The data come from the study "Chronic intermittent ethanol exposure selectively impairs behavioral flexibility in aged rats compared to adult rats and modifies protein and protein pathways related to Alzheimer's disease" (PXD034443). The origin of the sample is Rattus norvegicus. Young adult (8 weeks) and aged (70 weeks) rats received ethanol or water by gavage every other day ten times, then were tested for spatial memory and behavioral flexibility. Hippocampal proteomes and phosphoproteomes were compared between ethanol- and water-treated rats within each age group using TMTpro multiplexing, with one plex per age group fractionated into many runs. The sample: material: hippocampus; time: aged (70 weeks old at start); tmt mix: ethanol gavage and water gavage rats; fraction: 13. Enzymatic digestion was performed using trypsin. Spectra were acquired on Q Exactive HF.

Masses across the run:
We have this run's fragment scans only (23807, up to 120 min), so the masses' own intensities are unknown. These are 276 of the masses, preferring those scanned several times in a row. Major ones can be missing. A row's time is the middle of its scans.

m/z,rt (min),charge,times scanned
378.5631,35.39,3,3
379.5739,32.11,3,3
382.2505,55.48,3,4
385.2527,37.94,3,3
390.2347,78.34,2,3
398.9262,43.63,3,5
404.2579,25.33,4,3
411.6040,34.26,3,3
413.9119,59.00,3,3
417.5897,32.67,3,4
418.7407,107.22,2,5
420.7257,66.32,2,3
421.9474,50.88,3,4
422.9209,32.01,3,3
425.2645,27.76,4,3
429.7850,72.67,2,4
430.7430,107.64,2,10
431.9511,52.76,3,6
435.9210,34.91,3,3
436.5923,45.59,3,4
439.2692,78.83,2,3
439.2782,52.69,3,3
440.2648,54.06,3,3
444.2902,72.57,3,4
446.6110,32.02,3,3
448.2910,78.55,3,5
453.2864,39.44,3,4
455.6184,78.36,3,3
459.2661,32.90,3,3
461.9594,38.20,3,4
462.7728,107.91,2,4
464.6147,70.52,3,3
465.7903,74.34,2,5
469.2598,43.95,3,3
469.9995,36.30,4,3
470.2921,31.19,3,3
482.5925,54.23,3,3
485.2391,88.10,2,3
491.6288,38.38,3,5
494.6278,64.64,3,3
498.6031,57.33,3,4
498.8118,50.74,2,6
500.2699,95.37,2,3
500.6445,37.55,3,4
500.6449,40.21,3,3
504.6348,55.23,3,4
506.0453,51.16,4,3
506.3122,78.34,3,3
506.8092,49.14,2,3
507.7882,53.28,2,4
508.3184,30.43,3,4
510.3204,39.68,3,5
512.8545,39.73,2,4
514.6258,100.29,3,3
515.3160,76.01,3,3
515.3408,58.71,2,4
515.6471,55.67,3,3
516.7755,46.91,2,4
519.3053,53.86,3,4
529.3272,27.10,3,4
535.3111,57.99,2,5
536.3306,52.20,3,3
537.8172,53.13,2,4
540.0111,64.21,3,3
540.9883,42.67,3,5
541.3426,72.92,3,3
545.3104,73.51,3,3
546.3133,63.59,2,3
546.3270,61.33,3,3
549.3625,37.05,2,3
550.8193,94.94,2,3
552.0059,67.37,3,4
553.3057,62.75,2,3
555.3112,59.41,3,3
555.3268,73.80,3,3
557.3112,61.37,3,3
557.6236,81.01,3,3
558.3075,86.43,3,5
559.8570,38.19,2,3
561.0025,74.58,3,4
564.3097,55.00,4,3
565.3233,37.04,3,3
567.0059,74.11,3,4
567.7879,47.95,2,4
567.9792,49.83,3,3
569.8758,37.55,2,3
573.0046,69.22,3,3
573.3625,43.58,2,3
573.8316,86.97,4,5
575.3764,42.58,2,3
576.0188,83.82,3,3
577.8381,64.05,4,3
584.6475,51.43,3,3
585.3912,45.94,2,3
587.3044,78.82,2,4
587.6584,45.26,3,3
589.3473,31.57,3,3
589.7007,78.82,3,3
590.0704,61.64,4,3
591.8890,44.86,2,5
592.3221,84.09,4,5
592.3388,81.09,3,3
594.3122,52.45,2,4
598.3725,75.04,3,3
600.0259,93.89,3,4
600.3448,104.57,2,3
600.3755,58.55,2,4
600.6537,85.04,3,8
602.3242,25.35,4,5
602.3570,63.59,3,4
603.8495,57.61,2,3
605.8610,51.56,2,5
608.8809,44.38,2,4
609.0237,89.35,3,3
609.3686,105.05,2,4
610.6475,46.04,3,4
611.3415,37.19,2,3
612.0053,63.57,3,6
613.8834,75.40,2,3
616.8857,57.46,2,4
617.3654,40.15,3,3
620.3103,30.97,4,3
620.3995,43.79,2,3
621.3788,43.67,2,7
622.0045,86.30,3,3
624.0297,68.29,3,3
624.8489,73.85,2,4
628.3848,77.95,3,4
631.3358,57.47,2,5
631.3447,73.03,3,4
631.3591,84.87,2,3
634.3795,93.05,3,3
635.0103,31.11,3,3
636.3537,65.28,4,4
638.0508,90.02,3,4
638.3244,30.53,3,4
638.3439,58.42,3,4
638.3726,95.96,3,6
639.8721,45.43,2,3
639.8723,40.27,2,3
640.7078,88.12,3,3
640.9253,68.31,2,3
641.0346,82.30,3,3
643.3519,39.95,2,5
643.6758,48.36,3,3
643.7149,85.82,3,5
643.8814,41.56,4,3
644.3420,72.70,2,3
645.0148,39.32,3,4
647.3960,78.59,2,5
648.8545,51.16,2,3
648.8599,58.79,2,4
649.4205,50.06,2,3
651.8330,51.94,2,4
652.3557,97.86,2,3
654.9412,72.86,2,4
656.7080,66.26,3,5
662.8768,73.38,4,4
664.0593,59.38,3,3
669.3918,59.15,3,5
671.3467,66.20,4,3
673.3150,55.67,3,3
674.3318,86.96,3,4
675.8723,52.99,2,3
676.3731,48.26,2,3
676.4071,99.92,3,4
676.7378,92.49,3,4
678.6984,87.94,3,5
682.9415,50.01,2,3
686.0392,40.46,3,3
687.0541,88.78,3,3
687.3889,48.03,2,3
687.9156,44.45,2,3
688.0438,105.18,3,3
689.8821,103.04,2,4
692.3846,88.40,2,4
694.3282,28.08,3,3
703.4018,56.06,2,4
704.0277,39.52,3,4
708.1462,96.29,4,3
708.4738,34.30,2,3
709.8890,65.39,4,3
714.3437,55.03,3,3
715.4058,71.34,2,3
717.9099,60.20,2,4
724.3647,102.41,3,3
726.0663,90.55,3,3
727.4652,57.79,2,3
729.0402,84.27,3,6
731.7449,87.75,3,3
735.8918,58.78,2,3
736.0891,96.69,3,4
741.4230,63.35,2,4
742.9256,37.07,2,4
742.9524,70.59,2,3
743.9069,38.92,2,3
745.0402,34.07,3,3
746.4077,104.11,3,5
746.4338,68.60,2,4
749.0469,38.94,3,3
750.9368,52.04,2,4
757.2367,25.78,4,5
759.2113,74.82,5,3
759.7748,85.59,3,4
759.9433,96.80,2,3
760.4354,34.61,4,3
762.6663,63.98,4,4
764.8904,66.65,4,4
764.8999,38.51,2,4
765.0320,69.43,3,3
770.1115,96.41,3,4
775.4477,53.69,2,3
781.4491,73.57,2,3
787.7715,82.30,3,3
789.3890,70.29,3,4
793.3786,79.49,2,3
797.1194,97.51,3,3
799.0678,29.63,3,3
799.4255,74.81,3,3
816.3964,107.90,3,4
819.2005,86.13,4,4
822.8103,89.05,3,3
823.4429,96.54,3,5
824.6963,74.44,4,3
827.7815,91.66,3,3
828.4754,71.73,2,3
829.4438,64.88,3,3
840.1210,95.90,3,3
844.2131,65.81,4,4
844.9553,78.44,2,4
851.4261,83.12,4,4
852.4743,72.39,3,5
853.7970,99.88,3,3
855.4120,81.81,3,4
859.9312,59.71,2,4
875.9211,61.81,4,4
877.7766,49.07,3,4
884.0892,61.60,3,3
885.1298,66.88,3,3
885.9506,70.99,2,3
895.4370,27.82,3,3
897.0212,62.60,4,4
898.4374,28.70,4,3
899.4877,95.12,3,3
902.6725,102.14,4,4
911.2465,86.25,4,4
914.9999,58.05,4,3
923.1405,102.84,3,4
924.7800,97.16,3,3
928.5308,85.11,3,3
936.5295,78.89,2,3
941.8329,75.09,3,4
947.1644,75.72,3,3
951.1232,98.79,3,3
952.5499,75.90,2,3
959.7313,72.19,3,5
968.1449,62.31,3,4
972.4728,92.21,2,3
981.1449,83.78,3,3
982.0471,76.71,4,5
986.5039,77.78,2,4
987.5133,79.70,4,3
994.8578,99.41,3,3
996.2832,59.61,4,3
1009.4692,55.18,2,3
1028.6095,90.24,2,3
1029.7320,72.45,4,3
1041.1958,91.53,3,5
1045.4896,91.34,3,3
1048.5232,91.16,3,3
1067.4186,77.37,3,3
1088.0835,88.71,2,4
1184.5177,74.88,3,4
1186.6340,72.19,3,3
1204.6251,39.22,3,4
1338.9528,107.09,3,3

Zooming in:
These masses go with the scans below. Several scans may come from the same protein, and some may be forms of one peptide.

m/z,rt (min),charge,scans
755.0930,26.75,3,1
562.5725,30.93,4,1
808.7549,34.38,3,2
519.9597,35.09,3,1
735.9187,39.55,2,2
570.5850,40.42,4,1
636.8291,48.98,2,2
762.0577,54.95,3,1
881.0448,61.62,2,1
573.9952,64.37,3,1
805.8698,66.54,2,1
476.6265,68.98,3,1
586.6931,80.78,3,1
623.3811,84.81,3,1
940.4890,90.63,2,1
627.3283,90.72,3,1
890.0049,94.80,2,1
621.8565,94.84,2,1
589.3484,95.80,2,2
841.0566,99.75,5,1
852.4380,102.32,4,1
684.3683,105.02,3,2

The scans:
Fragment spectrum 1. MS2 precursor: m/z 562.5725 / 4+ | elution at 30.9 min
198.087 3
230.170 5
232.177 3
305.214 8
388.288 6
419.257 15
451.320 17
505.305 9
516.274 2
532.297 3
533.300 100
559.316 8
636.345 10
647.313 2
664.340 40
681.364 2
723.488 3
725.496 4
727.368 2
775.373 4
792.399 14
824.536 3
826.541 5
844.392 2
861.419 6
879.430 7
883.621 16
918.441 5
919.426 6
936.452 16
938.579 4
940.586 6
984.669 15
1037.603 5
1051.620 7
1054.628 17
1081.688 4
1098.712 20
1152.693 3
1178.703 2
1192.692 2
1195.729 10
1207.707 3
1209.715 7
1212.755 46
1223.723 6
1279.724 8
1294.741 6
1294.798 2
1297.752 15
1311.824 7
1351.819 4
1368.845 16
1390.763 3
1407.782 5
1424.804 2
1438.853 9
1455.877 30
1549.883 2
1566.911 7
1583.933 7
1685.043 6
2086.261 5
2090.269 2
Identified fragments:
m/z 451.320: y1 +K(tmtpro)
m/z 883.621: y2 +K(tmtpro)
m/z 984.669: y3 +T
m/z 1098.712: y4 +N
m/z 1212.755: y5 +N
m/z 1311.824: y6 +V
m/z 1368.845: y7 +G
m/z 1455.877: y8 +S
m/z 1583.933: y9 +Q
m/z 419.257: b1 +(tmtpro)-N
m/z 533.300: b2 +N
m/z 664.340: b3 +M
m/z 792.399: b4 +Q
m/z 879.430: b5 +S
m/z 936.452: b6 +G
m/z 1081.688: y4-NH3
m/z 1195.729: y5-NH3
m/z 1294.798: y6-NH3
m/z 1351.819: y7-NH3
m/z 1438.853: y8-NH3
m/z 1566.911: y9-NH3
m/z 516.274: b2-NH3
m/z 647.313: b3-NH3
m/z 775.373: b4-NH3
m/z 861.419: b5-H2O
m/z 918.441: b6-H2O
m/z 919.426: b6-NH3
m/z 505.305: a2
m/z 636.345: a3
m/z 305.214: whole tag
First choice: (tmtpro)-NNMQSGVNNTK(tmtpro)K(tmtpro)
How sure: 99%
From: NADH dehydrogenase [ubiquinone] iron-sulfur protein 4, mitochondrial (Ndufs4, Q5XIF3)

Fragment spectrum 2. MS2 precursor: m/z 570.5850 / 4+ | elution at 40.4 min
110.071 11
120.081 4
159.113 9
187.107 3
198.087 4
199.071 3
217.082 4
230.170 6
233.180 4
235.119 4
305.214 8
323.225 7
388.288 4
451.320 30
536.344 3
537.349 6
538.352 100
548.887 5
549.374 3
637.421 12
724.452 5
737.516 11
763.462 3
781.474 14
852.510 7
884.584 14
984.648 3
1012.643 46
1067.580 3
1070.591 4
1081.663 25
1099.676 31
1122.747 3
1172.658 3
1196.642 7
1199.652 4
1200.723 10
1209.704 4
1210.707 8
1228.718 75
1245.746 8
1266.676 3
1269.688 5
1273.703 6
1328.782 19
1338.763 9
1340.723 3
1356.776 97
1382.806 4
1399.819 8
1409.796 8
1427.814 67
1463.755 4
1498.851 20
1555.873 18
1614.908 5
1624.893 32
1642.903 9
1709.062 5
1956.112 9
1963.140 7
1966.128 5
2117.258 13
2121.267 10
Identified fragments:
m/z 451.320: y1 +K(tmtpro)
m/z 538.352: y2 +S
m/z 637.421: y3 +V
m/z 724.452: y4 +S
m/z 781.474: y5 +G
m/z 852.510: y6 +A
m/z 737.516: b1 +(tmtpro)-K(tmtpro)
m/z 884.584: b2 +F
m/z 1012.643: b3 +Q
m/z 1099.676: b4 +S
m/z 1228.718: b5 +E
m/z 1356.776: b6 +Q
m/z 1427.814: b7 +A
m/z 1498.851: b8 +A
m/z 1555.873: b9 +G
m/z 1642.903: b10 +S
m/z 763.462: y5-H2O
m/z 1081.663: b4-H2O
m/z 1210.707: b5-H2O
m/z 1338.763: b6-H2O
m/z 1409.796: b7-H2O
m/z 1624.893: b10-H2O
m/z 984.648: a3
m/z 1200.723: a5
m/z 1328.782: a6
m/z 1399.819: a7
m/z 1614.908: a10
m/z 159.113: int(SV-CO)
m/z 187.107: int(SV)
m/z 199.071: int(SE-H2O)
m/z 217.082: int(SE)
m/z 120.081: imm F
m/z 305.214: whole tag
First choice: (tmtpro)-K(tmtpro)FQSEQAAGSVSK(tmtpro)
How sure: 99%
From: Mitochondrial fission 1 protein (Fis1, P84817)

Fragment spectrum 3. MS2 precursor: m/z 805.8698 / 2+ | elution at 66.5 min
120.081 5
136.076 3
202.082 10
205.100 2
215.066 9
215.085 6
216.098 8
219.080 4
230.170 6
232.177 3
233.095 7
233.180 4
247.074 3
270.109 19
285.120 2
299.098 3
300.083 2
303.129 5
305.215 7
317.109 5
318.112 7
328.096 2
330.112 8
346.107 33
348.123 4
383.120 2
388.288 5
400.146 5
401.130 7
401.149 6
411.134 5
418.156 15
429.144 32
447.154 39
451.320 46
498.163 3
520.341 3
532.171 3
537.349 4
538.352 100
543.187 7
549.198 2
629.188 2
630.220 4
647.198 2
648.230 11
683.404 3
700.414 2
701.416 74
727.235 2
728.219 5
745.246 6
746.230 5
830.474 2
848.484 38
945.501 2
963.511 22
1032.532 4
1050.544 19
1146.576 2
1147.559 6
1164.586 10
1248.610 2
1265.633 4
Identified fragments:
m/z 451.320: y1 +K(tmtpro)
m/z 538.352: y2 +S
m/z 701.416: y3 +Y
m/z 848.484: y4 +F
m/z 963.511: y5 +D
m/z 1050.544: y6 +S
m/z 1164.586: y7 +N
m/z 1265.633: y8 +T
m/z 215.066: b2 +(ac)-GD
m/z 346.107: b3 +M
m/z 447.154: b4 +T
m/z 648.230: b6 +NS
m/z 520.341: y2-H2O
m/z 683.404: y3-H2O
m/z 830.474: y4-H2O
m/z 945.501: y5-H2O
m/z 1032.532: y6-H2O
m/z 1146.576: y7-H2O
m/z 1147.559: y7-NH3
m/z 1248.610: y8-NH3
m/z 328.096: b3-H2O
m/z 429.144: b4-H2O
m/z 543.187: b5-H2O
m/z 630.220: b6-H2O
m/z 745.246: b7-H2O
m/z 746.230: b7-NH3
m/z 318.112: a3
m/z 202.082: int(NS)
m/z 205.100: int(MT-CO)
m/z 215.085: int(MT-H2O)
m/z 216.098: int(TN)
m/z 219.080: int(DM-CO)
m/z 233.095: int(MT)
m/z 247.074: int(DM)
m/z 285.120: int(TNS-H2O)
m/z 299.098: int(NSD-H2O)
m/z 303.129: int(TNS)
m/z 317.109: int(NSD)
m/z 330.112: int(DMT-H2O)
m/z 348.123: int(DMT)
m/z 418.156: int(TNSD)
m/z 120.081: imm F
m/z 136.076: imm Y
m/z 305.215: whole tag
First choice: (ac)-GDMTNSDFYSK(tmtpro)
How sure: 99%
From: Plasma membrane calcium-transporting ATPase 2 (Atp2b2, P11506)

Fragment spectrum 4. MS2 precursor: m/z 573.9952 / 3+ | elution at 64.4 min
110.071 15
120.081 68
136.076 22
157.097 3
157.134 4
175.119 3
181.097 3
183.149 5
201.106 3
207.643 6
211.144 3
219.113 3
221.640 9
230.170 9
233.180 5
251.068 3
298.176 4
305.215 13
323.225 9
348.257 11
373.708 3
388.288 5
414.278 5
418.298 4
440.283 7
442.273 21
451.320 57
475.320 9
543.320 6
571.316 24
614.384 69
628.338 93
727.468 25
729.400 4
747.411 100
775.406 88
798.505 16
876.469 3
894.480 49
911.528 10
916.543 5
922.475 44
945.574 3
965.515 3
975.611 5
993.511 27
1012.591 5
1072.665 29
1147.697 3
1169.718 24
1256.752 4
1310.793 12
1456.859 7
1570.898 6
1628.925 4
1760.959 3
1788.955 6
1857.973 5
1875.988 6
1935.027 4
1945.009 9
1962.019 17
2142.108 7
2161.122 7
Identified fragments:
m/z 451.320: y1 +K(tmtpro)
m/z 614.384: y2 +Y
m/z 727.468: y3 +L
m/z 798.505: y4 +A
m/z 945.574: y5 +F
m/z 442.273: b1 +(tmtpro)-H
m/z 221.640: b1^2
m/z 571.316: b2 +E
m/z 628.338: b3 +G
m/z 775.406: b4 +F
m/z 922.475: b5 +F
m/z 993.511: b6 +A
m/z 414.278: a1
m/z 543.320: a2
m/z 747.411: a4
m/z 894.480: a5
m/z 965.515: a6
m/z 219.113: int(FA)
m/z 110.071: imm H
m/z 120.081: imm F
m/z 136.076: imm Y
m/z 305.215: whole tag
First choice: (tmtpro)-HEGFFALYK(tmtpro)
How sure: 99%
From: Solute carrier family 25 member 14 (Slc25a14, A0A8I6A296)

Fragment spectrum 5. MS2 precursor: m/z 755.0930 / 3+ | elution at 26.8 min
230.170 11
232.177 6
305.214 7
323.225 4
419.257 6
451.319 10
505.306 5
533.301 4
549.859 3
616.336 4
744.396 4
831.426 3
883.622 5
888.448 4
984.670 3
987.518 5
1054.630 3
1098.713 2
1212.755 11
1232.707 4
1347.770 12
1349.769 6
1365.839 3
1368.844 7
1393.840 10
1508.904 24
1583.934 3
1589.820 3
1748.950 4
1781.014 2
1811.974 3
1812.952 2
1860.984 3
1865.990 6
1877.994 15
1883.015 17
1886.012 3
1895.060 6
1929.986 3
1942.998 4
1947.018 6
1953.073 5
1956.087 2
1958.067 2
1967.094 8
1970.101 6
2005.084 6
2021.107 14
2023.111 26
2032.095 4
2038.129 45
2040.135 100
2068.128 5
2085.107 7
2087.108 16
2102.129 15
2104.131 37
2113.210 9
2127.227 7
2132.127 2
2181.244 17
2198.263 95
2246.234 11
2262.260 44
Compared with scan 1, the neutral mass is about 16.00 Da heavier. The peaks in common include scan 1's b2, y1, y2, y3, y4, y5, y7 and y9.
Identified fragments:
m/z 451.319: y1 +K(tmtpro)
m/z 883.622: y2 +K(tmtpro)
m/z 984.670: y3 +T
m/z 1098.713: y4 +N
m/z 549.859: y4^2
m/z 1212.755: y5 +N
m/z 1368.844: y7 +GV
m/z 1583.934: y9 +QS
m/z 419.257: b1 +(tmtpro)-N
m/z 533.301: b2 +N
m/z 1812.952: b11
m/z 1781.014: y11-CH4SO
m/z 616.336: b3-CH4SO
m/z 744.396: b4-CH4SO
m/z 831.426: b5-CH4SO
m/z 888.448: b6-CH4SO
m/z 987.518: b7-CH4SO
m/z 1748.950: b11-CH4SO
m/z 505.306: a2
m/z 305.214: whole tag
First choice: (tmtpro)-NNM(ox)QSGVNNTK(tmtpro)K(tmtpro)
How sure: 90%
From: NADH dehydrogenase [ubiquinone] iron-sulfur protein 4, mitochondrial (Ndufs4, Q5XIF3)

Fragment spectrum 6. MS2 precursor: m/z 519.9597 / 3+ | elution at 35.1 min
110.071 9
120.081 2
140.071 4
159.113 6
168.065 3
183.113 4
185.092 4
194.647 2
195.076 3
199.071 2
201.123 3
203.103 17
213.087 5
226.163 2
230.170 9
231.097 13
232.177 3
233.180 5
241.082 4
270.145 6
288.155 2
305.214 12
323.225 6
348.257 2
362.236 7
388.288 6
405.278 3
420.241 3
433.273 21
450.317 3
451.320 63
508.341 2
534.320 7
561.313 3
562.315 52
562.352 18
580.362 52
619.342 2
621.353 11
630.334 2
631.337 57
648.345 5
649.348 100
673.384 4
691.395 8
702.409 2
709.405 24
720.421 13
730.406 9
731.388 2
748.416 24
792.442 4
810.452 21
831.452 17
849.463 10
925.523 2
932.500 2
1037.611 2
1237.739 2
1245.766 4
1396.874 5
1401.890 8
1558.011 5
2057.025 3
Identified fragments:
m/z 451.320: y1 +K(tmtpro)
m/z 226.163: y1^2
m/z 580.362: y2 +E
m/z 709.405: y3 +E
m/z 810.452: y4 +T
m/z 362.236: b1 +(tmtpro)-G
m/z 433.273: b2 +A
m/z 562.315: b3 +E
m/z 649.348: b4 +S
m/z 748.416: b5 +V
m/z 849.463: b6 +T
m/z 562.352: y2-H2O
m/z 691.395: y3-H2O
m/z 792.442: y4-H2O
m/z 631.337: b4-H2O
m/z 730.406: b5-H2O
m/z 831.452: b6-H2O
m/z 405.278: a2
m/z 534.320: a3
m/z 621.353: a4
m/z 720.421: a5
m/z 183.113: int(VT-H2O)
m/z 201.123: int(VT)
m/z 203.103: int(TE-CO)
m/z 213.087: int(TE-H2O)
m/z 231.097: int(TE)
m/z 270.145: int(SVT-H2O)
m/z 288.155: int(SVT)
m/z 305.214: whole tag
First choice: (tmtpro)-GAESVTEEK(tmtpro)
How sure: 99%
From: Signal transducer and activator of transcription 5B (Stat5b, P52632) (or a close relative)

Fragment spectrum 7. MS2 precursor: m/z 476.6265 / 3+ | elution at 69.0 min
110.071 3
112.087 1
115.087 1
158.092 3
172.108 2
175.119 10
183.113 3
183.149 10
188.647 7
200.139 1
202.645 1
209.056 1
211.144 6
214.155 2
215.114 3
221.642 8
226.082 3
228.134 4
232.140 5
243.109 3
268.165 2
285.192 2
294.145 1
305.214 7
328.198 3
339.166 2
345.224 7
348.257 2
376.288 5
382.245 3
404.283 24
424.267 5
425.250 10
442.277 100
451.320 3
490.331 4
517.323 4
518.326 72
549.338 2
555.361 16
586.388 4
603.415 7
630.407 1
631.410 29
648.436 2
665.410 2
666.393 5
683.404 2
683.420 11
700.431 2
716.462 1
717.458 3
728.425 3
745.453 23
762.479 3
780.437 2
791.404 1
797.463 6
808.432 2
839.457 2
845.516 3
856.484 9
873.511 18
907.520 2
Identified fragments:
m/z 175.119: y1 +R
m/z 232.140: y2 +G
m/z 345.224: y3 +L
m/z 442.277: y4 +P
m/z 221.642: y4^2
m/z 555.361: y5 +I
m/z 683.420: y6 +Q
m/z 797.463: y7 +N
m/z 404.283: b1 +(tmtpro)-V
m/z 518.326: b2 +N
m/z 631.410: b3 +L
m/z 745.453: b4 +N
m/z 873.511: b5 +Q
m/z 158.092: y1-NH3
m/z 215.114: y2-NH3
m/z 328.198: y3-NH3
m/z 424.267: y4-H2O
m/z 425.250: y4-NH3
m/z 666.393: y6-NH3
m/z 780.437: y7-NH3
m/z 728.425: b4-NH3
m/z 856.484: b5-NH3
m/z 376.288: a1
m/z 490.331: a2
m/z 603.415: a3
m/z 717.458: a4
m/z 845.516: a5
m/z 183.149: int(IP-CO)
m/z 200.139: int(NL-CO)
m/z 211.144: int(IP)
m/z 228.134: int(NL)
m/z 243.109: int(NQ)
m/z 268.165: int(PLG)
m/z 112.087: imm R-NH3
m/z 305.214: whole tag
First choice: (tmtpro)-VNLNQIPLGR
How sure: 99%
From: SPRY domain-containing protein 7 (Spryd7, Q5M7T2)

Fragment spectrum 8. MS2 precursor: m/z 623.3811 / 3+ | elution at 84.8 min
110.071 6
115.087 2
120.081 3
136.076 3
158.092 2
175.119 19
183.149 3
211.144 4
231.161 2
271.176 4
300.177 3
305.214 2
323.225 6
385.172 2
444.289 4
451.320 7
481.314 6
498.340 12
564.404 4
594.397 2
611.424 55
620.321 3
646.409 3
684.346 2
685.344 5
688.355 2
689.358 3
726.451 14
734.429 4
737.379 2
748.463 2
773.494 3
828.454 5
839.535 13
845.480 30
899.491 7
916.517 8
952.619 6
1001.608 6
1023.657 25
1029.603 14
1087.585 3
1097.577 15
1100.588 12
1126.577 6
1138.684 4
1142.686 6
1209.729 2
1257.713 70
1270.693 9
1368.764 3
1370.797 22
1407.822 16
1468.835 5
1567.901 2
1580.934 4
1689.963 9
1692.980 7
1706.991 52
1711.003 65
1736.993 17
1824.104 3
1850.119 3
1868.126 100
Identified fragments:
m/z 175.119: y1 +R
m/z 498.340: y4 +PLL
m/z 611.424: y5 +L
m/z 726.451: y6 +D
m/z 839.535: y7 +L
m/z 952.619: y8 +L
m/z 1023.657: y9 +A
m/z 1138.684: y10 +D
m/z 1209.729: y11 +A
m/z 1407.822: y13 +PT
m/z 231.161: b1^2 +(tmtpro)-R
m/z 845.480: b5
m/z 916.517: b6 +A
m/z 1029.603: b7 +L
m/z 1142.686: b8 +L
m/z 1257.713: b9 +D
m/z 1370.797: b10 +L
m/z 734.429: b11^2 +P
m/z 1580.934: b12 +L
m/z 158.092: y1-NH3
m/z 271.176: y2-NH3
m/z 481.314: y4-NH3
m/z 594.397: y5-NH3
m/z 828.454: b5-NH3
m/z 899.491: b6-NH3
m/z 1001.608: a7
m/z 1868.126: p
m/z 183.149: int(LP-CO)
m/z 211.144: int(LP)
m/z 385.172: int(PTAD)
m/z 305.214: whole tag
First choice: (tmtpro)-RPTADALLDLPLLR
How sure: 99%
From: Serine/threonine-protein kinase Nek9 (Nek9, A0A8I6AQL7)

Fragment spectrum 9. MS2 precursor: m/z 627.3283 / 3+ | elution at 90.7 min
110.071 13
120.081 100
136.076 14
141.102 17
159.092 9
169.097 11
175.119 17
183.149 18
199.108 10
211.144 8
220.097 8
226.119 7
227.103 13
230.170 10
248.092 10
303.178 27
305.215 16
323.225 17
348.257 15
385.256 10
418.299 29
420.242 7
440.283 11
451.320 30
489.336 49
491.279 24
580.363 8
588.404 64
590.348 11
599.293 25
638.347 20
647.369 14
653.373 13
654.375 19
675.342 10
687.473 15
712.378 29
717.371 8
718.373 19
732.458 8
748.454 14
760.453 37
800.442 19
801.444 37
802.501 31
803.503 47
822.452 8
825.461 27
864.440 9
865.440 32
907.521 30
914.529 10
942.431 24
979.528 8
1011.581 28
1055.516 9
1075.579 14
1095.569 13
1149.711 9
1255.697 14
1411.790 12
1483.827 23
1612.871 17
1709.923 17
Identified fragments:
m/z 175.119: y1 +R
m/z 599.293: y4 +YNF
m/z 712.378: y5 +I
m/z 825.461: y6 +L
m/z 420.242: b1 +(tmtpro)-D
m/z 491.279: b2 +A
m/z 638.347: b3 +F
m/z 942.431: b6 +C(cam)SG
m/z 1055.516: b7 +L
m/z 120.081: imm F
m/z 136.076: imm Y
m/z 305.215: whole tag
First choice: (tmtpro)-DAFC(cam)SGLLIYNFR
How sure: 99%
From: Ubiquitin-associated domain-containing protein 2 (Ubac2, F7FKE7)
Probably mixed in: (tmtpro)-LAVVDPLFGM(ox)QPIR (3+, m/z 626.03): y3 385.256, b2 489.336, b3 588.404, b4 687.473, y6 717.371, b5 802.501, y7 864.440

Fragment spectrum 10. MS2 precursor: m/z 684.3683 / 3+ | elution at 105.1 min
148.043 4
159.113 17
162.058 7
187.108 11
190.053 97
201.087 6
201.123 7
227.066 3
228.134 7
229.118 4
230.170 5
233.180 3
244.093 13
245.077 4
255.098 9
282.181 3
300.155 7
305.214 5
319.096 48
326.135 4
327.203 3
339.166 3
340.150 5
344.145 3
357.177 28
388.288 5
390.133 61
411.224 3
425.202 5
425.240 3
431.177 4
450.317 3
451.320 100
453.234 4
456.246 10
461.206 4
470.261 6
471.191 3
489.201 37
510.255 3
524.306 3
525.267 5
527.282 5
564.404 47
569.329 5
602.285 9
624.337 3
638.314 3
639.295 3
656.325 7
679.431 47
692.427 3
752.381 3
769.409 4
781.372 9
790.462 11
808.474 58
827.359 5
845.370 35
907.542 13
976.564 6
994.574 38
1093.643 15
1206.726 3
Identified fragments:
m/z 451.320: y1 +K(tmtpro)
m/z 564.404: y2 +L
m/z 679.431: y3 +D
m/z 808.474: y4 +E
m/z 907.542: y5 +V
m/z 994.574: y6 +S
m/z 1093.643: y7 +V
m/z 1206.726: y8 +L
m/z 190.053: b1 +(ac)-M(ox)
m/z 319.096: b2 +E
m/z 390.133: b3 +A
m/z 489.201: b4 +V
m/z 602.285: b5 +L
m/z 845.370: b7 +NE
m/z 790.462: y4-H2O
m/z 976.564: y6-H2O
m/z 255.098: b2-CH4SO
m/z 326.135: b3-CH4SO
m/z 425.202: b4-CH4SO
m/z 471.191: b4-H2O
m/z 781.372: b7-CH4SO
m/z 827.359: b7-H2O
m/z 162.058: a1
m/z 461.206: a4
m/z 159.113: int(VS-CO)
m/z 187.108: int(VS)
m/z 201.087: int(EA)
m/z 201.123: int(VE-CO)
m/z 227.066: int(ED-H2O)
m/z 228.134: int(LN)
m/z 229.118: int(VE)
m/z 244.093: int(NE)
m/z 245.077: int(ED)
m/z 300.155: int(EAV)
m/z 327.203: int(VLN)
m/z 339.166: int(LNE-H2O)
m/z 344.145: int(VED)
m/z 357.177: int(LNE)
m/z 431.177: int(SVED)
m/z 456.246: int(VLNE)
m/z 470.261: int(LNEL)
m/z 305.214: whole tag
First choice: (ac)-M(ox)EAVLNELVSVEDLK(tmtpro)
How sure: 99%
From: Mitochondrial fission 1 protein (Fis1, P84817)

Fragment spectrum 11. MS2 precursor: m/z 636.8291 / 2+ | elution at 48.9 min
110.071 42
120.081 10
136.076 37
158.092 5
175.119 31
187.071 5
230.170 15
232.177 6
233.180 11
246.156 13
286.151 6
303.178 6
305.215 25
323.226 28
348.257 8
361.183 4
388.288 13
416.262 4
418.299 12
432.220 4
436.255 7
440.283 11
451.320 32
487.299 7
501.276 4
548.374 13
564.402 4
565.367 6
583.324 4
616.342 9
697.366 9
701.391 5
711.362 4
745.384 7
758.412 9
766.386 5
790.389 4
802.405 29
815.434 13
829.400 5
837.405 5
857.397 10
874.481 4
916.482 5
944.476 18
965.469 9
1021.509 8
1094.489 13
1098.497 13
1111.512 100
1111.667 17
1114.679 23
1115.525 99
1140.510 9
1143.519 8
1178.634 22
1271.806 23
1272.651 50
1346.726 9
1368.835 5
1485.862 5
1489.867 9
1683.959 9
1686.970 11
Identified fragments:
m/z 175.119: y1 +R
m/z 303.178: y2 +Q
m/z 416.262: y3 +I
m/z 837.405: y6 +FNC(cam)
m/z 436.255: b1 +(tmtpro)-M
m/z 583.324: b2 +F
m/z 697.366: b3 +N
m/z 857.397: b4 +C(cam)
m/z 158.092: y1-NH3
m/z 286.151: y2-NH3
m/z 829.400: a4
m/z 1272.651: p
m/z 120.081: imm F
m/z 305.215: whole tag
First choice: (tmtpro)-MFNC(cam)IQR
How sure: 80%
Next best: another sequence or form, probability 20%
From: Microsomal glutathione S-transferase 3 (Mgst3, D4ADS4), if the peptide is right

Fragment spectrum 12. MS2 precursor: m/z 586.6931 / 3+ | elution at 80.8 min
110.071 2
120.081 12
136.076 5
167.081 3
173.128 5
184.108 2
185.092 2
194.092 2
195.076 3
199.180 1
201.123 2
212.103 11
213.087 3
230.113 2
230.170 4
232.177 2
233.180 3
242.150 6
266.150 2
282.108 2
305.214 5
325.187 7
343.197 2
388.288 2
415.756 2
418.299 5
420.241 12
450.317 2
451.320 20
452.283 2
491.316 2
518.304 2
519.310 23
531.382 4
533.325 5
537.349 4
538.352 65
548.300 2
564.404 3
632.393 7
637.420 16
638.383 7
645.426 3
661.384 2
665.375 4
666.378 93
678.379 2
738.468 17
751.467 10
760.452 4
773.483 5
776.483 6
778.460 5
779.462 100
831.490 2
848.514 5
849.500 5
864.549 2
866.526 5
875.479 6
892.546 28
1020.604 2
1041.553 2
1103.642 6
Identified fragments:
m/z 451.320: y1 +K(tmtpro)
m/z 538.352: y2 +S
m/z 637.420: y3 +V
m/z 738.468: y4 +T
m/z 866.526: y5 +Q
m/z 420.241: b1 +(tmtpro)-D
m/z 519.310: b2 +V
m/z 666.378: b3 +F
m/z 779.462: b4 +I
m/z 892.546: b5 +I
m/z 1020.604: b6 +Q
m/z 848.514: y5-H2O
m/z 849.500: y5-NH3
m/z 1103.642: b7-H2O
m/z 491.316: a2
m/z 638.383: a3
m/z 751.467: a4
m/z 864.549: a5
m/z 173.128: int(TV-CO)
m/z 201.123: int(TV)
m/z 212.103: int(QT-H2O)
m/z 230.113: int(QT)
m/z 242.150: int(IQ)
m/z 325.187: int(IQT-H2O)
m/z 343.197: int(IQT)
m/z 120.081: imm F
m/z 305.214: whole tag
First choice: (tmtpro)-DVFIIQTVSK(tmtpro)
How sure: 99%
From: Phosphoribosyl pyrophosphate synthase-associated protein 2 (Prpsap2, O08618)

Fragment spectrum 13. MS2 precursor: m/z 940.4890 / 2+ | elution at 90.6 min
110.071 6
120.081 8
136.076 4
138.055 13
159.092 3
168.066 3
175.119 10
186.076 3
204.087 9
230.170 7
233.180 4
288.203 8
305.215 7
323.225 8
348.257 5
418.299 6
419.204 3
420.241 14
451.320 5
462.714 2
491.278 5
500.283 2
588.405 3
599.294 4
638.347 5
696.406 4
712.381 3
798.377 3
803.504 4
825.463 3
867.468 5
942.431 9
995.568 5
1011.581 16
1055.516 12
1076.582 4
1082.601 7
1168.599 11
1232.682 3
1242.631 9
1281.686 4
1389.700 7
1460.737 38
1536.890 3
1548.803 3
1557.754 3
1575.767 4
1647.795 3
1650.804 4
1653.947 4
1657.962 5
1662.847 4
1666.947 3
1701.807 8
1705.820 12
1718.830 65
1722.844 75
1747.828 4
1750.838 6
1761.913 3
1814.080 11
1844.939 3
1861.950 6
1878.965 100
Same neutral mass as scan 9, at another charge and at about the same time. The peaks in common include that scan's b2, b3, b6, b7, y1, y4, y5 and y6.
Identified fragments:
m/z 175.119: y1 +R
m/z 599.294: y4 +YNF
m/z 712.381: y5 +I
m/z 825.463: y6 +L
m/z 995.568: y8 +GL
m/z 1082.601: y9 +S
m/z 1242.631: y10 +C(cam)
m/z 1389.700: y11 +F
m/z 1460.737: y12 +A
m/z 420.241: b1 +(tmtpro)-D
m/z 491.278: b2 +A
m/z 638.347: b3 +F
m/z 798.377: b4 +C(cam)
m/z 942.431: b6 +SG
m/z 1055.516: b7 +L
m/z 1168.599: b8 +L
m/z 1281.686: b9 +I
m/z 419.204: y3-NH3
m/z 120.081: imm F
m/z 136.076: imm Y
m/z 305.215: whole tag
First choice: (tmtpro)-DAFC(cam)SGLLIYNFR
How sure: 99%
From: Ubiquitin-associated domain-containing protein 2 (Ubac2, F7FKE7)

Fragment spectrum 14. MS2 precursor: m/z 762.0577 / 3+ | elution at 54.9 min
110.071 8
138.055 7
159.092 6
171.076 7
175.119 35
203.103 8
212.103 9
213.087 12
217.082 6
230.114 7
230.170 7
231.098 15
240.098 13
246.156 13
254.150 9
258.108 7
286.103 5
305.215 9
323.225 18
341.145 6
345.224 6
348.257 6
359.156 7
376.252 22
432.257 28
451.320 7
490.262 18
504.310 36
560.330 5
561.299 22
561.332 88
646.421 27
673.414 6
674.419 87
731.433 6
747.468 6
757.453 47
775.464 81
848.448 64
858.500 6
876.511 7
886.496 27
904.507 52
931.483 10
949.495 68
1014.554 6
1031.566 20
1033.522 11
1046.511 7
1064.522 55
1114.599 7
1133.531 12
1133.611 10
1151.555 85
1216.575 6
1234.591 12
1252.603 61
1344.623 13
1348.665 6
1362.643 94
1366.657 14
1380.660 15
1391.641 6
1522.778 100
Identified fragments:
m/z 175.119: y1 +R
m/z 246.156: y2 +A
m/z 345.224: y3 +V
m/z 432.257: y4 +S
m/z 561.299: y5 +E
m/z 848.448: y8 +SSL
m/z 949.495: y9 +T
m/z 1064.522: y10 +D
m/z 1151.555: y11 +S
m/z 1252.603: y12 +T
m/z 1380.660: y13 +Q
m/z 376.252: b1 +(tmtpro)-A
m/z 504.310: b2 +Q
m/z 561.332: b3 +G
m/z 674.419: b4 +L
m/z 775.464: b5 +T
m/z 904.507: b6 +E
m/z 1133.611: b8 +QT
m/z 931.483: y9-H2O
m/z 1046.511: y10-H2O
m/z 1234.591: y12-H2O
m/z 1362.643: y13-H2O
m/z 757.453: b5-H2O
m/z 886.496: b6-H2O
m/z 1014.554: b7-H2O
m/z 348.257: a1
m/z 646.421: a4
m/z 747.468: a5
m/z 876.511: a6
m/z 203.103: int(TE-CO)
m/z 212.103: int(QT-H2O)
m/z 213.087: int(TE-H2O)
m/z 217.082: int(DT)
m/z 230.114: int(QT)
m/z 231.098: int(TE)
m/z 240.098: int(EQ-H2O)
m/z 258.108: int(EQ)
m/z 341.145: int(TEQ-H2O)
m/z 359.156: int(TEQ)
m/z 305.215: whole tag
First choice: (tmtpro)-AQGLTEQTSDTSSLESVAR
How sure: 99%
From: Nuclear transcription factor, X-box binding 1 (Nfx1, A0ABK0M1C8)

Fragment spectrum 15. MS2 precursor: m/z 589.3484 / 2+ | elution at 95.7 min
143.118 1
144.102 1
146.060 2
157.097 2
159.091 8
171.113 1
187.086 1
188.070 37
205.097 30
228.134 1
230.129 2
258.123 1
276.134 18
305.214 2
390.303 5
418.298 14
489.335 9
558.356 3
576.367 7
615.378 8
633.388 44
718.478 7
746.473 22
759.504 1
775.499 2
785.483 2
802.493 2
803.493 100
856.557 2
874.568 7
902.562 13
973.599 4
Identified fragments:
m/z 205.097: y1 +W
m/z 276.134: y2 +A
m/z 418.298: b1 +(tmtpro)-I
m/z 489.335: b2 +A
m/z 576.367: b3 +S
m/z 633.388: b4 +G
m/z 746.473: b5 +L
m/z 803.493: b6 +G
m/z 902.562: b7 +V
m/z 973.599: b8 +A
m/z 187.086: y1-H2O
m/z 258.123: y2-H2O
m/z 558.356: b3-H2O
m/z 615.378: b4-H2O
m/z 785.483: b6-H2O
m/z 390.303: a1
m/z 718.478: a5
m/z 775.499: a6
m/z 874.568: a7
m/z 143.118: int(GL-CO)
m/z 157.097: int(GV)
m/z 171.113: int(GL)
m/z 228.134: int(GLG)
m/z 159.091: imm W
m/z 305.214: whole tag
First choice: (tmtpro)-IASGLGVAW
How sure: 99%
From: Microsomal glutathione S-transferase 3 (Mgst3, D4ADS4)

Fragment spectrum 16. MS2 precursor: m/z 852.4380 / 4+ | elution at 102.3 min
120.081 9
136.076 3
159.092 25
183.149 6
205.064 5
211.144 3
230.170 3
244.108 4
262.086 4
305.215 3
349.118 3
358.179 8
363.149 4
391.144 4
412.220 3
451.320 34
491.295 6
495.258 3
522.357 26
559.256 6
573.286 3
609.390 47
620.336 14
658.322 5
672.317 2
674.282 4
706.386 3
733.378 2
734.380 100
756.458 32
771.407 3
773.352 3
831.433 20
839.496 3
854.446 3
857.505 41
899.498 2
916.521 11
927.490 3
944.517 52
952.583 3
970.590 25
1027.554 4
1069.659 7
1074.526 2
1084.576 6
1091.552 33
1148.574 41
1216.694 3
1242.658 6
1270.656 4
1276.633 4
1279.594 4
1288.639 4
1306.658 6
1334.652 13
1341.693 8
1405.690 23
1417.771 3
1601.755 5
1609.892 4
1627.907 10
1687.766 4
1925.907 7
Identified fragments:
m/z 451.320: y1 +K(tmtpro)
m/z 522.357: y2 +A
m/z 609.390: y3 +S
m/z 756.458: y4 +F
m/z 857.505: y5 +T
m/z 970.590: y6 +L
m/z 1069.659: y7 +V
m/z 1216.694: y8 +M(ox)
m/z 1417.771: y10 +SN
m/z 1627.907: y12 +PL
m/z 491.295: b1 +(tmtpro)-W
m/z 620.336: b2 +E
m/z 734.380: b3 +N
m/z 831.433: b4 +P
m/z 944.517: b5 +L
m/z 1091.552: b6 +M(ox)
m/z 1148.574: b7 +G
m/z 1334.652: b8 +W
m/z 1405.690: b9 +A
m/z 839.496: y5-H2O
m/z 952.583: y6-H2O
m/z 1609.892: y12-H2O
m/z 927.490: b5-NH3
m/z 1027.554: b6-CH4SO
m/z 1074.526: b6-NH3
m/z 1084.576: b7-CH4SO
m/z 1270.656: b8-CH4SO
m/z 1341.693: b9-CH4SO
m/z 706.386: a3
m/z 916.521: a5
m/z 1306.658: a8
m/z 183.149: int(PL-CO)
m/z 205.064: int(M(ox)G)
m/z 211.144: int(PL)
m/z 244.108: int(GW)
m/z 262.086: int(NM(ox))
m/z 349.118: int(SNM(ox))
m/z 358.179: int(PLM(ox))
m/z 391.144: int(M(ox)GW)
m/z 412.220: int(PLSN)
m/z 559.256: int(PLSNM(ox))
m/z 658.322: int(PLSNM(ox)V)
m/z 672.317: int(PLM(ox)GWA)
m/z 120.081: imm F
m/z 159.092: imm W
m/z 305.215: whole tag
First choice: (tmtpro)-WENPLM(ox)GWASTADPLSNM(ox)VLTFSAK(tmtpro)
How sure: 99%
From: NADH dehydrogenase [ubiquinone] iron-sulfur protein 4, mitochondrial (Ndufs4, Q5XIF3)

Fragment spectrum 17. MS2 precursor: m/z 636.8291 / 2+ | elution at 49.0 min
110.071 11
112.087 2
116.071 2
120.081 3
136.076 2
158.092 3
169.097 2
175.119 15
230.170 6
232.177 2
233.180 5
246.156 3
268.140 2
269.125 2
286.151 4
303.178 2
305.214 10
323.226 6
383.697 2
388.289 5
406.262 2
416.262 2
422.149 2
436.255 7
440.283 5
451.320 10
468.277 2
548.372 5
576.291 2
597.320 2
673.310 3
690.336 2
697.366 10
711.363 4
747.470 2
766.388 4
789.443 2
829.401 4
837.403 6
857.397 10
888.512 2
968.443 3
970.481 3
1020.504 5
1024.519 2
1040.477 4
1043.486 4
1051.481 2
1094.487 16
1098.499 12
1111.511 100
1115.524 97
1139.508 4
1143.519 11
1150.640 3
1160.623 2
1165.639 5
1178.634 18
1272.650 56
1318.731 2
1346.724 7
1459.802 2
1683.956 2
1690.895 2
Identified fragments:
m/z 175.119: y1 +R
m/z 303.178: y2 +Q
m/z 416.262: y3 +I
m/z 576.291: y4 +C(cam)
m/z 690.336: y5 +N
m/z 837.403: y6 +F
m/z 436.255: b1 +(tmtpro)-M
m/z 697.366: b3 +FN
m/z 857.397: b4 +C(cam)
m/z 970.481: b5 +I
m/z 158.092: y1-NH3
m/z 286.151: y2-NH3
m/z 673.310: y5-NH3
m/z 829.401: a4
m/z 1272.650: p
m/z 112.087: imm R-NH3
m/z 120.081: imm F
m/z 305.214: whole tag
First choice: (tmtpro)-MFNC(cam)IQR
How sure: 90%
From: Microsomal glutathione S-transferase 3 (Mgst3, D4ADS4)

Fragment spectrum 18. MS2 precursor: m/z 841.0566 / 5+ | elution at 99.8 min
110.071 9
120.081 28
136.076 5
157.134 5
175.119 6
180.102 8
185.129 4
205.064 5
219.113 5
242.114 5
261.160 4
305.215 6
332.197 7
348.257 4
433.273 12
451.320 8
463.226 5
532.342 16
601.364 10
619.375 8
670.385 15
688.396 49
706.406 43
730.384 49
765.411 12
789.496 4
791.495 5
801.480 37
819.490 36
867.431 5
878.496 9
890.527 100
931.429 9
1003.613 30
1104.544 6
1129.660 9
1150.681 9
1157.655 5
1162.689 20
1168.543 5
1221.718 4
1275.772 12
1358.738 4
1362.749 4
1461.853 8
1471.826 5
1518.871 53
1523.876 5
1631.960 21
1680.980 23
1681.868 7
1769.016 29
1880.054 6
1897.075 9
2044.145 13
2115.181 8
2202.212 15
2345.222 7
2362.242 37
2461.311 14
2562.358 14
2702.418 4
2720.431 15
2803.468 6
Identified fragments:
m/z 175.119: y1 +R
m/z 463.226: y5
m/z 730.384: y8 +PGL
m/z 1162.689: y9 +K(tmtpro)
m/z 1275.772: y10 +I
m/z 1461.853: y11 +W
m/z 1518.871: y12 +G
m/z 1631.960: y13 +L
m/z 1769.016: y14 +H
m/z 1897.075: y15 +Q
m/z 2044.145: y16 +F
m/z 2115.181: y17 +A
m/z 2202.212: y18 +S
m/z 2362.242: y19 +C(cam)
m/z 2461.311: y20 +V
m/z 2562.358: y21 +T
m/z 2720.431: y23 +GT
m/z 433.273: b2 +(tmtpro)-GA
m/z 532.342: b3 +V
m/z 619.375: b4 +S
m/z 706.406: b5 +S
m/z 819.490: b6 +L
m/z 890.527: b7 +A
m/z 1003.613: b8 +L
m/z 1150.681: b9 +F
m/z 1221.718: b10 +A
m/z 1880.054: y15-NH3
m/z 2345.222: y19-NH3
m/z 2702.418: y23-H2O
m/z 2803.468: y24-CH4SO
m/z 601.364: b4-H2O
m/z 688.396: b5-H2O
m/z 801.480: b6-H2O
m/z 791.495: a6
m/z 157.134: int(LA-CO)
m/z 185.129: int(LA)
m/z 205.064: int(M(ox)G)
m/z 219.113: int(FA)
m/z 261.160: int(LF)
m/z 332.197: int(ALF)
m/z 789.496: int(GWIK(tmtpro))
m/z 110.071: imm H
m/z 120.081: imm F
m/z 305.215: whole tag
First choice: (tmtpro)-GAVSSLALFALM(ox)GTTVC(cam)SAFQHLGWIK(tmtpro)PGLGSGSR
How sure: 99%
From: Microsomal glutathione S-transferase 3 (Mgst3, D4ADS4)

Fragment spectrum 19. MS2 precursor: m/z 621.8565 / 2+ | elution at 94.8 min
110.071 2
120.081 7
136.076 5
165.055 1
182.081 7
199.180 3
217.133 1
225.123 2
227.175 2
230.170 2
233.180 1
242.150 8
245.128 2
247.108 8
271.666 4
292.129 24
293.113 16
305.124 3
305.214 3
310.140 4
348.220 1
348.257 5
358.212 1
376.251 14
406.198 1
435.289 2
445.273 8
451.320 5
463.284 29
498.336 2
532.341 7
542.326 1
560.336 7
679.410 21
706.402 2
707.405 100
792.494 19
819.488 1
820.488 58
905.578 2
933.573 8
Identified fragments:
m/z 182.081: y1 +Y
m/z 310.140: y2 +Q
m/z 376.251: b1 +(tmtpro)-A
m/z 463.284: b2 +S
m/z 560.336: b3 +P
m/z 707.405: b4 +F
m/z 820.488: b5 +L
m/z 933.573: b6 +L
m/z 292.129: y2-H2O
m/z 293.113: y2-NH3
m/z 406.198: y3-NH3
m/z 445.273: b2-H2O
m/z 542.326: b3-H2O
m/z 348.257: a1
m/z 435.289: a2
m/z 532.341: a3
m/z 679.410: a4
m/z 792.494: a5
m/z 905.578: a6
m/z 199.180: int(LL-CO)
m/z 217.133: int(PF-CO)
m/z 227.175: int(LL)
m/z 242.150: int(LQ)
m/z 245.128: int(PF)
m/z 358.212: int(PFL)
m/z 120.081: imm F
m/z 136.076: imm Y
m/z 305.214: whole tag
First choice: (tmtpro)-ASPFLLQY
How sure: 99%
From: Phosphoribosyl pyrophosphate synthase-associated protein 2 (Prpsap2, O08618) (or a close relative)

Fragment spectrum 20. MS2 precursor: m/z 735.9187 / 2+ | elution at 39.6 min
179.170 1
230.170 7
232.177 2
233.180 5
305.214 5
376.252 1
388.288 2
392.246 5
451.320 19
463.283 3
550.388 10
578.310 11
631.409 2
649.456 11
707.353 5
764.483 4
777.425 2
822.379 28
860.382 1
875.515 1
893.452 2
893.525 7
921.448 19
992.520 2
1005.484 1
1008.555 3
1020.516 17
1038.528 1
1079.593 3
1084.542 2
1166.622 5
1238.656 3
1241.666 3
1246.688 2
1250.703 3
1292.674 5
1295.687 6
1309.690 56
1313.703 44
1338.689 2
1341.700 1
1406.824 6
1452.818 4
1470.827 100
Identified fragments:
m/z 451.320: y1 +K(tmtpro)
m/z 550.388: y2 +V
m/z 649.456: y3 +V
m/z 764.483: y4 +D
m/z 893.525: y5 +E
m/z 1008.555: y6 +D
m/z 1079.593: y7 +A
m/z 392.246: b1 +(tmtpro)-S
m/z 463.283: b2 +A
m/z 578.310: b3 +D
m/z 707.353: b4 +E
m/z 822.379: b5 +D
m/z 921.448: b6 +V
m/z 1020.516: b7 +V
m/z 875.515: y5-H2O
m/z 893.452: a6
m/z 992.520: a7
m/z 1470.827: p
m/z 305.214: whole tag
First choice: (tmtpro)-SADEDVVK(tmtpro)
How sure: 99%
From: Transmembrane protein 132B (Tmem132b, A0A0G2K3D9)

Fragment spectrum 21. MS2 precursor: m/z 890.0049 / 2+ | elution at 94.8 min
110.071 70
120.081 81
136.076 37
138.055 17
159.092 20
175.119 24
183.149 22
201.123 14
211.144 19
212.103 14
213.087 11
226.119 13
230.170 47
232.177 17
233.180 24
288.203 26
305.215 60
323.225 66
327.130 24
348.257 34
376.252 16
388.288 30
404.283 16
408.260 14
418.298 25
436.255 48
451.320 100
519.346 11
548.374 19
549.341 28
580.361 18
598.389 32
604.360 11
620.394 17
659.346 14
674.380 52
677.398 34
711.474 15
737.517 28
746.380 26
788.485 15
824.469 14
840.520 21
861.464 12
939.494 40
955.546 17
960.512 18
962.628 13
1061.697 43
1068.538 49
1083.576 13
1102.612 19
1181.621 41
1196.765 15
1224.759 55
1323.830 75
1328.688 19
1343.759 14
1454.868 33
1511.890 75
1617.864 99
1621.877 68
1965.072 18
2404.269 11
Identified fragments:
m/z 451.320: y1 +K(tmtpro)
m/z 598.389: y2 +F
m/z 711.474: y3 +L
m/z 840.520: y4 +E
m/z 955.546: y5 +D
m/z 1102.612: y6 +F
m/z 1343.759: y8 +LQ
m/z 436.255: b1 +(tmtpro)-M
m/z 549.341: b2 +L
m/z 677.398: b3 +Q
m/z 824.469: b4 +F
m/z 939.494: b5 +D
m/z 1068.538: b6 +E
m/z 1181.621: b7 +L
m/z 1328.688: b8 +F
m/z 408.260: a1
m/z 120.081: imm F
m/z 305.215: whole tag
First choice: (tmtpro)-MLQFDELFK(tmtpro)
How sure: 99%
From: Alpha-N-acetylgalactosaminide alpha-2,6-sialyltransferase 5 (St6galnac5, A0A9K3Y7N2)

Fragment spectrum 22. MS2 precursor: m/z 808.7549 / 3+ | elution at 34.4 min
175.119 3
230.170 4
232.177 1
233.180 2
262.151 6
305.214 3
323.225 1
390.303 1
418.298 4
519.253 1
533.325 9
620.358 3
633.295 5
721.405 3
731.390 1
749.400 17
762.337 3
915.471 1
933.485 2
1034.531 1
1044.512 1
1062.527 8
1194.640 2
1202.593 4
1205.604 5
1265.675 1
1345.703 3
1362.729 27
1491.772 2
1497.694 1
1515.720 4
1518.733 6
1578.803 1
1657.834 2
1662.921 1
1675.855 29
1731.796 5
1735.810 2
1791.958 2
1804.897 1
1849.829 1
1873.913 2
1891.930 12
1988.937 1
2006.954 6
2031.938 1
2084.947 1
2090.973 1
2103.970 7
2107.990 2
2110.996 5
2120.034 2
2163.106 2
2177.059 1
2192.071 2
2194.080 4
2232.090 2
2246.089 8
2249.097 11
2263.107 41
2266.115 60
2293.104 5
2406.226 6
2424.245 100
Identified fragments:
m/z 175.119: y1 +R
m/z 262.151: y2 +S
m/z 519.253: y4 +QE
m/z 633.295: y5 +N
m/z 762.337: y6 +E
m/z 1194.640: y7 +K(tmtpro)
m/z 1265.675: y8 +A
m/z 1362.729: y9 +P
m/z 1491.772: y10 +E
m/z 1578.803: y11 +S
m/z 1675.855: y12 +P
m/z 1804.897: y13 +E
m/z 1891.930: y14 +S
m/z 2006.954: y15 +D
m/z 418.298: b1 +(tmtpro)-L
m/z 533.325: b2 +D
m/z 620.358: b3 +S
m/z 749.400: b4 +E
m/z 933.485: b6 +PS
m/z 1062.527: b7 +E
m/z 1662.921: b10 +PAK(tmtpro)
m/z 1791.958: b11 +E
m/z 2163.106: b14 +NQE
m/z 1345.703: y9-NH3
m/z 1657.834: y12-H2O
m/z 1873.913: y14-H2O
m/z 1988.937: y15-H2O
m/z 731.390: b4-H2O
m/z 915.471: b6-H2O
m/z 1044.512: b7-H2O
m/z 390.303: a1
m/z 721.405: a4
m/z 1034.531: a7
m/z 2424.245: p
m/z 305.214: whole tag
First choice: (tmtpro)-LDSEPSEPAK(tmtpro)ENQESR
How sure: 99%
From: Capping protein inhibiting regulator of actin dynamics (Cracd, A0ABK0LCY4)

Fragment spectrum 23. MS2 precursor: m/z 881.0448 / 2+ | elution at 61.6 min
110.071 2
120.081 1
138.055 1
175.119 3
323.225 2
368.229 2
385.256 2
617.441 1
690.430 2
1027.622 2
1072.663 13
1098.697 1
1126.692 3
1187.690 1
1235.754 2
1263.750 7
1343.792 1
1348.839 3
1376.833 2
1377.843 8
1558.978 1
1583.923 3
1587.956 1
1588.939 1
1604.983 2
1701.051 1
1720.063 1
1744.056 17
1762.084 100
Identified fragments:
m/z 175.119: y1 +R
m/z 385.256: y3 +PL
m/z 1072.663: y9
m/z 1187.690: y10 +D
m/z 1343.792: y11 +R
m/z 1027.622: b6
m/z 1126.692: b7 +V
m/z 1263.750: b8 +H
m/z 1376.833: b9 +L
m/z 368.229: y3-NH3
m/z 1098.697: a7
m/z 1235.754: a8
m/z 1348.839: a9
m/z 110.071: imm H
First choice: (tmtpro)-LRDPLQVHLPLR
How sure: 99%
From: Calcium uniporter protein (Mcu, A6K3V1)

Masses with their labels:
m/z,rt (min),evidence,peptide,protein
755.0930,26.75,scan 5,(tmtpro)-NNM(ox)QSGVNNTK(tmtpro)K(tmtpro),Ndufs4
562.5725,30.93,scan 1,(tmtpro)-NNMQSGVNNTK(tmtpro)K(tmtpro),Ndufs4
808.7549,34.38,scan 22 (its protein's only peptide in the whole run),(tmtpro)-LDSEPSEPAK(tmtpro)ENQESR,Cracd (rests on one peptide)
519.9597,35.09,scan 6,(tmtpro)-GAESVTEEK(tmtpro),Stat5b (or a close relative)
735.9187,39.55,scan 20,(tmtpro)-SADEDVVK(tmtpro),Tmem132b
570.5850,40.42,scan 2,(tmtpro)-K(tmtpro)FQSEQAAGSVSK(tmtpro),Fis1
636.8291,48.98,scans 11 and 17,(tmtpro)-MFNC(cam)IQR,Mgst3
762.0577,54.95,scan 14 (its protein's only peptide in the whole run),(tmtpro)-AQGLTEQTSDTSSLESVAR,Nfx1 (rests on one peptide)
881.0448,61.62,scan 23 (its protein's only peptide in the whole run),(tmtpro)-LRDPLQVHLPLR,Mcu (rests on one peptide)
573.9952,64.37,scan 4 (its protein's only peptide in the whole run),(tmtpro)-HEGFFALYK(tmtpro),Slc25a14 (rests on one peptide)
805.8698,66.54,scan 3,(ac)-GDMTNSDFYSK(tmtpro),Atp2b2
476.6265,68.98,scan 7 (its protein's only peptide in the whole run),(tmtpro)-VNLNQIPLGR,Spryd7 (rests on one peptide)
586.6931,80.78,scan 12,(tmtpro)-DVFIIQTVSK(tmtpro),Prpsap2
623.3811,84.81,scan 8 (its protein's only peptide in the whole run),(tmtpro)-RPTADALLDLPLLR,Nek9 (rests on one peptide)
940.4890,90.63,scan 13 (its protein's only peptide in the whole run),(tmtpro)-DAFC(cam)SGLLIYNFR,Ubac2 (rests on one peptide)
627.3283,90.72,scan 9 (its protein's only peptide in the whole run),(tmtpro)-DAFC(cam)SGLLIYNFR,Ubac2 (rests on one peptide)
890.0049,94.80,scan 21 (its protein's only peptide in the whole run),(tmtpro)-MLQFDELFK(tmtpro),St6galnac5 (rests on one peptide)
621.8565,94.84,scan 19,(tmtpro)-ASPFLLQY,Prpsap2 (or a close relative)
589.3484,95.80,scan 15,(tmtpro)-IASGLGVAW,Mgst3
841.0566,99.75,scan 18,(tmtpro)-GAVSSLALFALM(ox)GTTVC(cam)SAFQHLGWIK(tmtpro)PGLGSGSR,Mgst3
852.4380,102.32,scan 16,(tmtpro)-WENPLM(ox)GWASTADPLSNM(ox)VLTFSAK(tmtpro),Ndufs4
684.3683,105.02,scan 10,(ac)-M(ox)EAVLNELVSVEDLK(tmtpro),Fis1

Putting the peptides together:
- Scans 1, 5 and 16: 2 peptides of NADH dehydrogenase [ubiquinone] iron-sulfur protein 4, mitochondrial (Ndufs4, Q5XIF3). These scans cover residues 85-96 and 107-131 of its 175 residues.
- Scans 2 and 10: 2 peptides of Mitochondrial fission 1 protein (Fis1, P84817). These scans cover residues 1-15 and 20-32 of its 152 residues.
- Scans 12 and 19: 2 peptides of Phosphoribosyl pyrophosphate synthase-associated protein 2 (Prpsap2, O08618). These scans cover residues 71-80 and 165-172 of its 369 residues. 1 of the peptides could also come from a close relative.
- Scans 15, 17 and 18: 3 peptides of Microsomal glutathione S-transferase 3 (Mgst3, D4ADS4). These scans cover residues 122-128, 154-162 and 184-218 of its 221 residues. Scan 11 may belong here too.